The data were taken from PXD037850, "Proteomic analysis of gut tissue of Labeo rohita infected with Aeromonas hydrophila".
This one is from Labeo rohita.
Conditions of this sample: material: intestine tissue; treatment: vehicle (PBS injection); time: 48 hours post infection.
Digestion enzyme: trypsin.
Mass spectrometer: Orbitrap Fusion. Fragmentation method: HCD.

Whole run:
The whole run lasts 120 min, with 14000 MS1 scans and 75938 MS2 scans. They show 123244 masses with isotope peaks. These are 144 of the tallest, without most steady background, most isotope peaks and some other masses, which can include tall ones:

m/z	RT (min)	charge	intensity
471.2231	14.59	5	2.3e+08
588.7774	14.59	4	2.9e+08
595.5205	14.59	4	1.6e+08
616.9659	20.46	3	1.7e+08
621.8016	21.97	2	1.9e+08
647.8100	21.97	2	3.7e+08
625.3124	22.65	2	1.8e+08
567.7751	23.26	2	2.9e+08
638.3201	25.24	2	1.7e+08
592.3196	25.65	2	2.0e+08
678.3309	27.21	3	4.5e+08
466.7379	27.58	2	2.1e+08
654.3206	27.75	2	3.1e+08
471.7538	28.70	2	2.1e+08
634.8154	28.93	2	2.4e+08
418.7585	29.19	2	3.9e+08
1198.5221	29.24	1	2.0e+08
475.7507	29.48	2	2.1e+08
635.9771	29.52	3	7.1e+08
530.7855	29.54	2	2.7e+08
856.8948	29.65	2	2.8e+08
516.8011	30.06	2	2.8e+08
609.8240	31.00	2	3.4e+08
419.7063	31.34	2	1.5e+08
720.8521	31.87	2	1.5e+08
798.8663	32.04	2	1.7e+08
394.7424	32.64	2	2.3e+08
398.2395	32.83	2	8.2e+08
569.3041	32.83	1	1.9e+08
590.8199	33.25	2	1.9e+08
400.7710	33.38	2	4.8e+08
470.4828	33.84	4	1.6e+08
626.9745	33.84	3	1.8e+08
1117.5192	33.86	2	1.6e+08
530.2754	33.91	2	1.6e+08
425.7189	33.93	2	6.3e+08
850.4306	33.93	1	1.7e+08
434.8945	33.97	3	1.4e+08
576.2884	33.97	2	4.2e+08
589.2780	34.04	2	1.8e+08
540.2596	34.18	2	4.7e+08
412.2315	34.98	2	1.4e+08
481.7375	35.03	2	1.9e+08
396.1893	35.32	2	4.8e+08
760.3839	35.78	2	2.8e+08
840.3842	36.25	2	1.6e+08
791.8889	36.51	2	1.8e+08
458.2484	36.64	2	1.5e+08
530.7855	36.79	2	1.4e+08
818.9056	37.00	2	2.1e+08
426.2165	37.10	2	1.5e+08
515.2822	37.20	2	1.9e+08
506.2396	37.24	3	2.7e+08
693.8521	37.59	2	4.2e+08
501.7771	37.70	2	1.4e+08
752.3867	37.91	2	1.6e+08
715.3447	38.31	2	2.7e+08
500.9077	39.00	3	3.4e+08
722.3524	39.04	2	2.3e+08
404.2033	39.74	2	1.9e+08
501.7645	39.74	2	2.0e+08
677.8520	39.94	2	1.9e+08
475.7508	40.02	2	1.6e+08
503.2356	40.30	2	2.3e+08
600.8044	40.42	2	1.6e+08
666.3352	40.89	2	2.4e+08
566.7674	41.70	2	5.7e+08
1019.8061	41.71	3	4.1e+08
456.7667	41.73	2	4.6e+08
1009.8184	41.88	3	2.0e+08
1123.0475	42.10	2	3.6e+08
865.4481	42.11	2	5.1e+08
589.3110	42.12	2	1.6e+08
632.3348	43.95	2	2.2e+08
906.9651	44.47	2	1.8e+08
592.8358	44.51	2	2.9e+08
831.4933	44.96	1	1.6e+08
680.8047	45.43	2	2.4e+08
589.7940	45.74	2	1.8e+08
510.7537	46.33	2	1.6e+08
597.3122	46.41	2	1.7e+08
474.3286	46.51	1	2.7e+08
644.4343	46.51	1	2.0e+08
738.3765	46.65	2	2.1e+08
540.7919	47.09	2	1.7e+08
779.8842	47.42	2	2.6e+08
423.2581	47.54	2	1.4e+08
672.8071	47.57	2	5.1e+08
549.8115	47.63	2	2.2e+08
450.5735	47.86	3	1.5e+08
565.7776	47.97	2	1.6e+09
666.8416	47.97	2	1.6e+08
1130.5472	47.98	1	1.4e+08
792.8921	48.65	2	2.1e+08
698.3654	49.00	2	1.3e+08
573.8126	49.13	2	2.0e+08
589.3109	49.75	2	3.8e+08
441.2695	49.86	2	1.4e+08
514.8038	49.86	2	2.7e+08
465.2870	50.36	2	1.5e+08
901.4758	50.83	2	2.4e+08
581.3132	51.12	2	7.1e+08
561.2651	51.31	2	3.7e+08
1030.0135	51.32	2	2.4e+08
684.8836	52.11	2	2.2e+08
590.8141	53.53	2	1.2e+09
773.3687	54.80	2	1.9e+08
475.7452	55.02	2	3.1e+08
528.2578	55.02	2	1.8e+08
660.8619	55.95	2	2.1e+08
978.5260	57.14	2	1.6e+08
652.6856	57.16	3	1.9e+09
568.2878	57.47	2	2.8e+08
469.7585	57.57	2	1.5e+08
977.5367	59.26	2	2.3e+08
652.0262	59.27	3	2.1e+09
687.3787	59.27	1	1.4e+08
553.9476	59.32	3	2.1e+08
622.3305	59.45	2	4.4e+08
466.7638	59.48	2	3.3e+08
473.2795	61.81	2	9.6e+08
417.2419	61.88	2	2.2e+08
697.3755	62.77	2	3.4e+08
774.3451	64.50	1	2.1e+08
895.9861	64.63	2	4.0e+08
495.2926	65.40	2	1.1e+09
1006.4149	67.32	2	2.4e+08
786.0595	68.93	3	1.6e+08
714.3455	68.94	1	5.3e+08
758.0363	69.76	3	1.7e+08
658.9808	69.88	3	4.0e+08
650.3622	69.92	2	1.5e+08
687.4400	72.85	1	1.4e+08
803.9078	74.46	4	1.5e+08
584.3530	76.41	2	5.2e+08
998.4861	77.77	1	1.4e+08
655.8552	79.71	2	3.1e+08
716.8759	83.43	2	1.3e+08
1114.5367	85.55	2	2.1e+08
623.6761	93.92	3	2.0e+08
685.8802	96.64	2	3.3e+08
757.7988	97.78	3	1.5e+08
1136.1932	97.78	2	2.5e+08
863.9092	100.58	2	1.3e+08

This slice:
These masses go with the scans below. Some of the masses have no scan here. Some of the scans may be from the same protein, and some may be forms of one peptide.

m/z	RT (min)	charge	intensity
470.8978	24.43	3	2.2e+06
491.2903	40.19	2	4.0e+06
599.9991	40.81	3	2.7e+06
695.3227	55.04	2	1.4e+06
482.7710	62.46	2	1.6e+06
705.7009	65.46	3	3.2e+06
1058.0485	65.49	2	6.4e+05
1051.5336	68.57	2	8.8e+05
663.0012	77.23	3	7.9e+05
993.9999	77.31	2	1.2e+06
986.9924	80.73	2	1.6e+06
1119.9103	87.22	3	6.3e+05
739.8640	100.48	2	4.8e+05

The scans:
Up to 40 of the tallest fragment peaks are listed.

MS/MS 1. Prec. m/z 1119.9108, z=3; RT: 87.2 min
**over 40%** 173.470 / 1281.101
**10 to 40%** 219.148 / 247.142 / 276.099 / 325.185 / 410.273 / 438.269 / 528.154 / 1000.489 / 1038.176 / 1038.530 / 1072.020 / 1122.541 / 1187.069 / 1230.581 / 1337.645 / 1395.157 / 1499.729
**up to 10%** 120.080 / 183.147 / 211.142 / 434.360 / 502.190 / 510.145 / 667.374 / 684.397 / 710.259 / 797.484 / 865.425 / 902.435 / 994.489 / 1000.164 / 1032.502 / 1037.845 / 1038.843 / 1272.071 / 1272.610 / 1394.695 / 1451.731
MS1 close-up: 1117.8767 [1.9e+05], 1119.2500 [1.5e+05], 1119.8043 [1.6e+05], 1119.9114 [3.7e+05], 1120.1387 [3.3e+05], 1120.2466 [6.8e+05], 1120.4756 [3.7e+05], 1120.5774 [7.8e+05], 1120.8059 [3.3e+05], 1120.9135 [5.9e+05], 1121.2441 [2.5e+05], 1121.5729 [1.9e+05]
Peak labels:
* 1281.101 = y23^2
* 1072.020 = y19^2
* 1230.581 = y22^2
* 1499.729 = y27^2
* 247.142 = b2
* 325.185 = int PLN
* 1337.645 = y24^2
* 1122.541 = y20^2
* 438.269 = int LPLN
* 1038.176 = y28^3 isotope
* 219.148 = a2
* 1187.069 = y21^2
* 667.374 = b6-17
* 183.147 = int LP-28
* 120.080 = F immonium
* 797.484 = b7
* 1037.845 = y28^3
* 1000.164 = y27^3
* 902.435 = y16^2
* 684.397 = b6
* 211.142 = int LP
Leading candidate: FVLPLNITSETPLEQNLNTRPDSTATAVC[+57.0215]R (very likely, 90%)
From: Carotenoid-cleaving dioxygenase, mitochondrial (H4Q32_002964, A0ABQ8MPE0)

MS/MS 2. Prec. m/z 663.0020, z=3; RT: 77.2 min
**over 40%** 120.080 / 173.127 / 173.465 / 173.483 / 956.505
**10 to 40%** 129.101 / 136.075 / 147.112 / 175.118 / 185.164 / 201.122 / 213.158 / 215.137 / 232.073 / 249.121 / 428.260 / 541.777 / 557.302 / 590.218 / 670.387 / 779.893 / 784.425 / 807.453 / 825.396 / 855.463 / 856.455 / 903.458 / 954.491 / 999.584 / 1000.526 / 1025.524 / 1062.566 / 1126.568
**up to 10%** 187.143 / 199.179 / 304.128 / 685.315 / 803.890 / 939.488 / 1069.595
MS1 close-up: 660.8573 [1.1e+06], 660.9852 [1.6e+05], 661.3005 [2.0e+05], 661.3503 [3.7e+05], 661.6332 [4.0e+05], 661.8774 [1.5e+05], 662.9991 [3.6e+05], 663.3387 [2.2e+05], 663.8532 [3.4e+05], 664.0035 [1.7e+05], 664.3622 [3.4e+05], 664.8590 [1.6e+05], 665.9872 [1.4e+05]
Peak labels:
* 956.505 = y9
* 428.260 = y4
* 784.425 = y7
* 855.463 = y8
* 557.302 = y5
* 232.073 = b2
* 175.118 = y1
* 590.218 = b6
* 670.387 = y6
* 939.488 = y9-17
* 1069.595 = y10
Leading candidate: AC[+57.0215]ADATLSQITANIEPVGR (near certain, 99%)
From: Guanine nucleotide-binding protein G(I)/G(S)/G(T) subunit beta-1 (H4Q32_006715, A0ABQ8MFW6)

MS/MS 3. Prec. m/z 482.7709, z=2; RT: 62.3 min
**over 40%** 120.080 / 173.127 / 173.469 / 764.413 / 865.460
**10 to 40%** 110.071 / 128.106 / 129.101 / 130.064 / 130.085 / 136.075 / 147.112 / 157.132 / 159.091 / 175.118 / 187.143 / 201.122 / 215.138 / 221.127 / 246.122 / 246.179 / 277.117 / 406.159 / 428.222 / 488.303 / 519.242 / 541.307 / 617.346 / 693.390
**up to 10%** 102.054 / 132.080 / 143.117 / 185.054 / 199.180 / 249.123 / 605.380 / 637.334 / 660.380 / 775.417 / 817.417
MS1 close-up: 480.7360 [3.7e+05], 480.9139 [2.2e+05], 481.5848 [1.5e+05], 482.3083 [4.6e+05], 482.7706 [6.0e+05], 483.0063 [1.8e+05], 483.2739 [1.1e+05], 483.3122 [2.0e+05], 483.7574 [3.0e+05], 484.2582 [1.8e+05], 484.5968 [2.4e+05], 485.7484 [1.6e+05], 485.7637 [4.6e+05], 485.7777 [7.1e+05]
Peak labels:
* 120.080 = F immonium
* 764.413 = y6
* 865.460 = y7
* 173.127 = a2
* 129.101 = y1-18
* 201.122 = b2
* 147.112 = y1
* 130.085 = y1-17
* 617.346 = y5
* 406.159 = int FEE
* 519.242 = int FEEL
* 221.127 = int TF-28
* 277.117 = int FE
* 246.179 = y2
* 488.303 = y4
* 102.054 = E immonium
* 249.123 = int TF
Leading candidate: VTFEELVK (near certain, 99%)
From: GDP-mannose 4,6 dehydratase (ROHU_020625, A0A498MX26)

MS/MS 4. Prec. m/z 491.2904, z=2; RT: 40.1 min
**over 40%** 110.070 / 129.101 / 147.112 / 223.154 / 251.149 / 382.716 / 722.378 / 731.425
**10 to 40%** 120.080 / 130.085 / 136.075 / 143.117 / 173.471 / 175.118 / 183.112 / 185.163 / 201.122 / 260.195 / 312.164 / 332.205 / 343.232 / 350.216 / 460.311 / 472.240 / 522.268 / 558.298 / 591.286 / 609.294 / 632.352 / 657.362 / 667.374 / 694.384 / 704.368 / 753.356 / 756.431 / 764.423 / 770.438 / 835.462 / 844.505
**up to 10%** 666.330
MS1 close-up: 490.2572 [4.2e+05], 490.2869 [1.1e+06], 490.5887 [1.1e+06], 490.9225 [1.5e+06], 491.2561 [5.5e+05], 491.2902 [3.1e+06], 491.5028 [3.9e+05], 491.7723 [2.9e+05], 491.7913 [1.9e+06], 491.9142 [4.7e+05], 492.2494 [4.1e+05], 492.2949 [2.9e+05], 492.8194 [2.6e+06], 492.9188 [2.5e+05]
Peak labels:
* 110.070 = H immonium
* 251.149 = b2
* 223.154 = a2
* 731.425 = y7
* 147.112 = y1
* 129.101 = y1-18
* 722.378 = b7
* 130.085 = y1-17
* 609.294 = b6
* 260.195 = y2
* 844.505 = y8
* 704.368 = b7-18
* 201.122 = int SL
* 632.352 = y6
* 522.268 = b5
* 332.205 = b3-18
* 694.384 = a7
* 591.286 = b6-18
* 350.216 = b3
* 835.462 = b8
* 460.311 = y4
* 183.112 = int SL-18
Leading candidate: HLVGDSLIK (near certain, 99%)
From: Carotenoid-cleaving dioxygenase, mitochondrial (H4Q32_002964, A0ABQ8MPE0)

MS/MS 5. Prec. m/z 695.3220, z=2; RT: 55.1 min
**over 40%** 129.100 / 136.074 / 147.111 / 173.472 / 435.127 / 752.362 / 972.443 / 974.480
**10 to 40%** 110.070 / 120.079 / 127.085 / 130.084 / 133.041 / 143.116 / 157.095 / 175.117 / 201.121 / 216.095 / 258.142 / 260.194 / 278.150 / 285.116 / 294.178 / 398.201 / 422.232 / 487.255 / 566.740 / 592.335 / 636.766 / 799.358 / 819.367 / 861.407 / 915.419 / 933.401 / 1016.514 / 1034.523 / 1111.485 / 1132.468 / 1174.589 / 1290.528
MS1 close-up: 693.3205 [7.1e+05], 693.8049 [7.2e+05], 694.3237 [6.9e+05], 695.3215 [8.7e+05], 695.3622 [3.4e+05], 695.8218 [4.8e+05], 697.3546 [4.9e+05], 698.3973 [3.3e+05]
Peak labels:
* 129.100 = a2
* 972.443 = y8
* 752.362 = y6
* 147.111 = y1
* 136.074 = Y immonium
* 1132.468 = y9
* 133.041 = C(cam) immonium
* 915.419 = y7
* 294.178 = y2
* 120.079 = F immonium
* 592.335 = y5
* 566.740 = y9^2
* 130.084 = y1-17
* 422.232 = y3
* 1290.528 = y11
* 636.766 = y11-18^2
* 157.095 = b2
* 258.142 = b3
Leading candidate: VGTC[+57.0215]GYC[+57.0215]GLQFK (near certain, 99%)
From: NADH dehydrogenase [ubiquinone] iron-sulfur protein 6, mitochondrial (H4Q32_005982, A0ABQ8LQS4)

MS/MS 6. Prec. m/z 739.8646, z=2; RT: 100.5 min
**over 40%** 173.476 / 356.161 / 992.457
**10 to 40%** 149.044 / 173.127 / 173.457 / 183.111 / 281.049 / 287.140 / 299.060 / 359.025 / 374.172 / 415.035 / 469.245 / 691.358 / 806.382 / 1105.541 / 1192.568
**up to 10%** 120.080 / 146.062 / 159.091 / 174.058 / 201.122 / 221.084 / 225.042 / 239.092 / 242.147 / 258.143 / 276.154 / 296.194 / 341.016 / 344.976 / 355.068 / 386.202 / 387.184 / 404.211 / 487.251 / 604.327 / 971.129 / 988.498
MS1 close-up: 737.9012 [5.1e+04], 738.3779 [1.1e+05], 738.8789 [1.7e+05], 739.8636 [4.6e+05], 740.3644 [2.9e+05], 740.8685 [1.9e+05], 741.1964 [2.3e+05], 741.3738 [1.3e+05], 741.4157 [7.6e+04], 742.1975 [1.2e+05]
Peak labels:
* 356.161 = b3-18
* 992.457 = y8
* 806.382 = y7
* 287.140 = b2
* 1192.568 = y10
* 469.245 = b4-18
* 691.358 = y6
* 374.172 = b3
* 173.127 = int IS-28
* 183.111 = int IS-18
* 1105.541 = y9
* 404.211 = y3
* 146.062 = a1
* 387.184 = y3-17
* 159.091 = W immonium
* 386.202 = y3-18
* 201.122 = int IS
* 604.327 = y5
* 258.143 = y2-18
* 487.251 = b4
* 276.154 = y2
* 242.147 = int LQ
* 174.058 = b1
Leading candidate: [+42.0106]-MISLWDSSLQEK (near certain, 99%)
From: Receptor-transporting 3-like protein (ROHU_009589, A0A498LYH3)

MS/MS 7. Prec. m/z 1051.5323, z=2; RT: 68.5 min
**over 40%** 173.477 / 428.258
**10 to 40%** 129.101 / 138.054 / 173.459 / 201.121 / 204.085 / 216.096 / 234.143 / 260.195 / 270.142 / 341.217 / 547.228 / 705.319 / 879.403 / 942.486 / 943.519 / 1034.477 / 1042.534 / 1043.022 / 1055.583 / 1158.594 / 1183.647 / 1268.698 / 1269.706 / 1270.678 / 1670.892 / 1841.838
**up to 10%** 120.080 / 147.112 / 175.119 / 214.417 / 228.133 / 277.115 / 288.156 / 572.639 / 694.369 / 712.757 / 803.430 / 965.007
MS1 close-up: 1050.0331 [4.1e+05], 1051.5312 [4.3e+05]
Peak labels:
* 428.258 = y4
* 1270.678 = y12
* 1042.534 = precursor-17^2
* 942.486 = y9
* 1670.892 = y16
* 1055.583 = y10
* 1183.647 = y11
* 175.119 = y1
Leading candidate: KAC[+57.0215]ADATLSQITANIDPVGR at M+1 (very likely, 90%)
From: a variant or close relative of Guanine nucleotide-binding protein G(I)/G(S)/G(T) subunit beta-1 (H4Q32_006715, A0ABQ8MFW6)

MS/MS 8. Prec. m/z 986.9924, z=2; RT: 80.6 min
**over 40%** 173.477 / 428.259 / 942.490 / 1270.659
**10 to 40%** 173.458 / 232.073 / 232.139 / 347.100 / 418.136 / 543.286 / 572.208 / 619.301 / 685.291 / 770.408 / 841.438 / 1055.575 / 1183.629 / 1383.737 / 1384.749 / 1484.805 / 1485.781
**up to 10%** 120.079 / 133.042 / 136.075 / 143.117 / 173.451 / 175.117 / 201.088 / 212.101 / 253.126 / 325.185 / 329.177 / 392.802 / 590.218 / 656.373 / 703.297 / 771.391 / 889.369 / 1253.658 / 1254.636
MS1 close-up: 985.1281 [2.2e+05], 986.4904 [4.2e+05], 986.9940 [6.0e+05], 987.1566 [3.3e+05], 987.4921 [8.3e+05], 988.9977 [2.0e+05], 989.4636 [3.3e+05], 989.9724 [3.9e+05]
Peak labels:
* 428.259 = y4
* 1270.659 = y12
* 942.490 = y9
* 1055.575 = y10
* 1384.749 = y13 isotope
* 232.073 = b2
* 418.136 = b4
* 232.139 = y2
* 770.408 = y7
* 1183.629 = y11
* 543.286 = y5
* 1383.737 = y13
* 347.100 = int C[+57.0215]AD
* 841.438 = y8
* 1484.805 = y14
* 685.291 = b7-18
* 572.208 = b6-18
* 703.297 = b7
* 175.117 = y1
* 590.218 = b6
* 656.373 = y6
* 133.042 = C(cam) immonium
* 329.177 = int LSQ
Leading candidate: AC[+57.0215]ADATLSQITANIDPVGR (near certain, 98%)
From: a variant or close relative of Guanine nucleotide-binding protein G(I)/G(S)/G(T) subunit beta-1 (H4Q32_006715, A0ABQ8MFW6)

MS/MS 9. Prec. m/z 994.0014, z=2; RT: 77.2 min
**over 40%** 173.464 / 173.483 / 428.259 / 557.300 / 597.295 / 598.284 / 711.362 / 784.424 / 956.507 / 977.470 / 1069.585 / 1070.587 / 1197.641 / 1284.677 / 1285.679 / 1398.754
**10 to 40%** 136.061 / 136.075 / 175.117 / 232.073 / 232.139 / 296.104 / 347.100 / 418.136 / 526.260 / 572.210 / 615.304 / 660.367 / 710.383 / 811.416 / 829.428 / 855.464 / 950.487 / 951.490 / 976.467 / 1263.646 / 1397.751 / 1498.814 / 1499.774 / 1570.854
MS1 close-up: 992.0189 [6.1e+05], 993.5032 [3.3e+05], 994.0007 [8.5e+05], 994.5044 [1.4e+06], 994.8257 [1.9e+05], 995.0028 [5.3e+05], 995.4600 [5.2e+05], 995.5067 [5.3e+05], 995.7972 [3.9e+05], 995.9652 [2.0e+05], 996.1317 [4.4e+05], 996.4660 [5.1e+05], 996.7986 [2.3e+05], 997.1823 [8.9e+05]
The same neutral mass as scan 2, in a different charge state and at about the same time. Recurring here: scan 2's b2, y1, y4, y5, y7, y8, y9 and y10.
Peak labels:
* 1285.679 = y12 isotope
* 428.259 = y4
* 1284.677 = y12
* 956.507 = y9
* 1197.641 = y11
* 557.300 = y5
* 1070.587 = y10 isotope
* 1398.754 = y13 isotope
* 784.424 = y7
* 1069.585 = y10
* 232.073 = b2
* 418.136 = b4
* 1397.751 = y13
* 175.117 = y1
* 232.139 = y2
* 855.464 = y8
* 1498.814 = y14
* 347.100 = int C[+57.0215]AD
* 572.210 = b6-18
Leading candidate: AC[+57.0215]ADATLSQITANIEPVGR (near certain, 99%)
From: Guanine nucleotide-binding protein G(I)/G(S)/G(T) subunit beta-1 (H4Q32_006715, A0ABQ8MFW6)

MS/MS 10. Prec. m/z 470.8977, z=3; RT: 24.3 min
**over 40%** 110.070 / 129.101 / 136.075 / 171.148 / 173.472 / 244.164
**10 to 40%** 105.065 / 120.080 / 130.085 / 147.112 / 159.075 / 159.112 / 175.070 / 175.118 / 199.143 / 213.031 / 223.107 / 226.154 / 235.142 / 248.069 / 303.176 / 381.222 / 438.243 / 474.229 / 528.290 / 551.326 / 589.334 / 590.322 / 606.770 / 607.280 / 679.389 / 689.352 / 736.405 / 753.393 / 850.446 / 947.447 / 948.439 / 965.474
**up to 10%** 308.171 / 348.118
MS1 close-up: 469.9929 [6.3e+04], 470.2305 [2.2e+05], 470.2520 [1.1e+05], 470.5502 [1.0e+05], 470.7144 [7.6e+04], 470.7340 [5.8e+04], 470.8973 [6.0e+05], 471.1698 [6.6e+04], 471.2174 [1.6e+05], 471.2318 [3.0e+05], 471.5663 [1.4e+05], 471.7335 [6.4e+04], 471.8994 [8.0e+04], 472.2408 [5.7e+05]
Peak labels:
* 171.148 = a2
* 244.164 = y2
* 110.070 = H immonium
* 129.101 = y1-18
* 438.243 = y4
* 965.474 = y11
* 850.446 = y10
* 248.069 = int SC[+57.0215]
* 199.143 = b2
* 551.326 = y5
* 147.112 = y1
* 679.389 = y7
* 736.405 = y8
* 226.154 = y2-18
* 948.439 = y11-17
* 606.770 = y13^2
* 381.222 = y3
* 130.085 = y1-17
* 308.171 = int LGH
Leading candidate: VVSC[+57.0215]DGGGGALGHPK (near certain, 99%)
From: NADH dehydrogenase [ubiquinone] iron-sulfur protein 6, mitochondrial (H4Q32_005982, A0ABQ8LQS4)

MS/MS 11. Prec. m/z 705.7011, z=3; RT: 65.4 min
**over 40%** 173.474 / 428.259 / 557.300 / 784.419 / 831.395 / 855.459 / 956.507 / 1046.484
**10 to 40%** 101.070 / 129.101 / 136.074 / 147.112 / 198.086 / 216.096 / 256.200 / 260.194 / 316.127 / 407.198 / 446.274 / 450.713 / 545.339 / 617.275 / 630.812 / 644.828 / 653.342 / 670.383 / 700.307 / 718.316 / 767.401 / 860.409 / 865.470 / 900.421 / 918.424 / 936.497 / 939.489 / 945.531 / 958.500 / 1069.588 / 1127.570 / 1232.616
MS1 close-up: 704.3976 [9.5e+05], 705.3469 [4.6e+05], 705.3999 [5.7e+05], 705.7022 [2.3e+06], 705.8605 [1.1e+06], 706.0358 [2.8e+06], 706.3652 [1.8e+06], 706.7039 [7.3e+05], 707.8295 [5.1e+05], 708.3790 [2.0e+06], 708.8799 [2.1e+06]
Against scan 9, this peptide measures about 128.09 Da heavier. The peaks in common include scan 9's y4, y5, y7, y8, y9 and y10.
Peak labels:
* 956.507 = y9
* 784.419 = y7
* 428.259 = y4
* 557.300 = y5
* 855.459 = y8
* 1046.484 = b10
* 831.395 = b8
* 718.316 = b7
* 1069.588 = y10
* 670.383 = y6
* 700.307 = b7-18
* 216.096 = int SQ
* 630.812 = b12^2
* 918.424 = b9
* 900.421 = b9-18
* 101.070 = Q immonium
* 617.275 = b6
* 450.713 = b9-18^2
* 939.489 = y9-17
* 198.086 = int SQ-18
* 767.401 = y7-17
* 407.198 = b8-18^2
Leading candidate: KAC[+57.0215]ADATLSQITANIEPVGR (near certain, 99%)
From: Guanine nucleotide-binding protein G(I)/G(S)/G(T) subunit beta-1 (H4Q32_006715, A0ABQ8MFW6)

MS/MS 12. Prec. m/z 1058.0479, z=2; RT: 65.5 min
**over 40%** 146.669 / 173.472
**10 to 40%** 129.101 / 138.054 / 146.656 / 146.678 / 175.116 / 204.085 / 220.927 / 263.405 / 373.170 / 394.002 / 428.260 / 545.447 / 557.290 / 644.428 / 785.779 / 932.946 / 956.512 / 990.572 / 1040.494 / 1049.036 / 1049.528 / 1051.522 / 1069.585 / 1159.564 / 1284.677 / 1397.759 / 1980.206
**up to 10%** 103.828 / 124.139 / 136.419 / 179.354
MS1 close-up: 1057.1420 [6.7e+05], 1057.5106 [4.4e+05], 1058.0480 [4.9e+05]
The same neutral mass as scan 11, in a different charge state and at about the same time. The peaks in common include that scan's y4, y5, y9 and y10.
Peak labels:
* 1049.528 = precursor-17^2
* 1284.677 = y12
* 428.260 = y4
* 956.512 = y9
* 1049.036 = precursor-18^2
* 1069.585 = y10
* 1397.759 = y13
* 557.290 = y5
* 1159.564 = b11
* 175.116 = y1
Leading candidate: KAC[+57.0215]ADATLSQITANIEPVGR (very likely, 90%)
From: Guanine nucleotide-binding protein G(I)/G(S)/G(T) subunit beta-1 (H4Q32_006715, A0ABQ8MFW6)

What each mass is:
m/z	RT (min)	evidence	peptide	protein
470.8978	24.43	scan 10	VVSC[+57.0215]DGGGGALGHPK	NADH dehydrogenase [ubiquinone] iron-sulfur protein 6, mitochondrial (A0ABQ8LQS4)
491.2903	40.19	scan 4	HLVGDSLIK	Carotenoid-cleaving dioxygenase, mitochondrial (A0ABQ8MPE0)
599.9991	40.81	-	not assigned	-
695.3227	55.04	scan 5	VGTC[+57.0215]GYC[+57.0215]GLQFK	NADH dehydrogenase [ubiquinone] iron-sulfur protein 6, mitochondrial (A0ABQ8LQS4)
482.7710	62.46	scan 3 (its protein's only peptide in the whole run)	VTFEELVK	GDP-mannose 4,6 dehydratase (A0A498MX26) (rests on one peptide)
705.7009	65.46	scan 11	KAC[+57.0215]ADATLSQITANIEPVGR	Guanine nucleotide-binding protein G(I)/G(S)/G(T) subunit beta-1 (A0ABQ8MFW6)
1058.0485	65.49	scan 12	KAC[+57.0215]ADATLSQITANIEPVGR	Guanine nucleotide-binding protein G(I)/G(S)/G(T) subunit beta-1 (A0ABQ8MFW6)
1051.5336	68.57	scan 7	KAC[+57.0215]ADATLSQITANIDPVGR at M+1	a variant or close relative of Guanine nucleotide-binding protein G(I)/G(S)/G(T) subunit beta-1 (A0ABQ8MFW6)
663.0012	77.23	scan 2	AC[+57.0215]ADATLSQITANIEPVGR	Guanine nucleotide-binding protein G(I)/G(S)/G(T) subunit beta-1 (A0ABQ8MFW6)
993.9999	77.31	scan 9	AC[+57.0215]ADATLSQITANIEPVGR	Guanine nucleotide-binding protein G(I)/G(S)/G(T) subunit beta-1 (A0ABQ8MFW6)
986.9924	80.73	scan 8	AC[+57.0215]ADATLSQITANIDPVGR	a variant or close relative of Guanine nucleotide-binding protein G(I)/G(S)/G(T) subunit beta-1 (A0ABQ8MFW6)
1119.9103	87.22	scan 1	FVLPLNITSETPLEQNLNTRPDSTATAVC[+57.0215]R	Carotenoid-cleaving dioxygenase, mitochondrial (A0ABQ8MPE0)
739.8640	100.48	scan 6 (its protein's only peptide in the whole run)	[+42.0106]-MISLWDSSLQEK	Receptor-transporting 3-like protein (A0A498LYH3) (rests on one peptide)

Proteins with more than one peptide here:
- Scans 1 and 4: 2 peptides of Carotenoid-cleaving dioxygenase, mitochondrial (H4Q32_002964, A0ABQ8MPE0). These scans cover residues 557-586 and 634-642 of its 726 residues.
- Scans 2, 7, 8, 9, 11 and 12: 4 peptides of Guanine nucleotide-binding protein G(I)/G(S)/G(T) subunit beta-1 (H4Q32_006715, A0ABQ8MFW6) or of its close relatives.
- Scans 5 and 10: 2 peptides of NADH dehydrogenase [ubiquinone] iron-sulfur protein 6, mitochondrial (H4Q32_005982, A0ABQ8LQS4). These scans cover residues 88-102 and 113-124 of its 129 residues.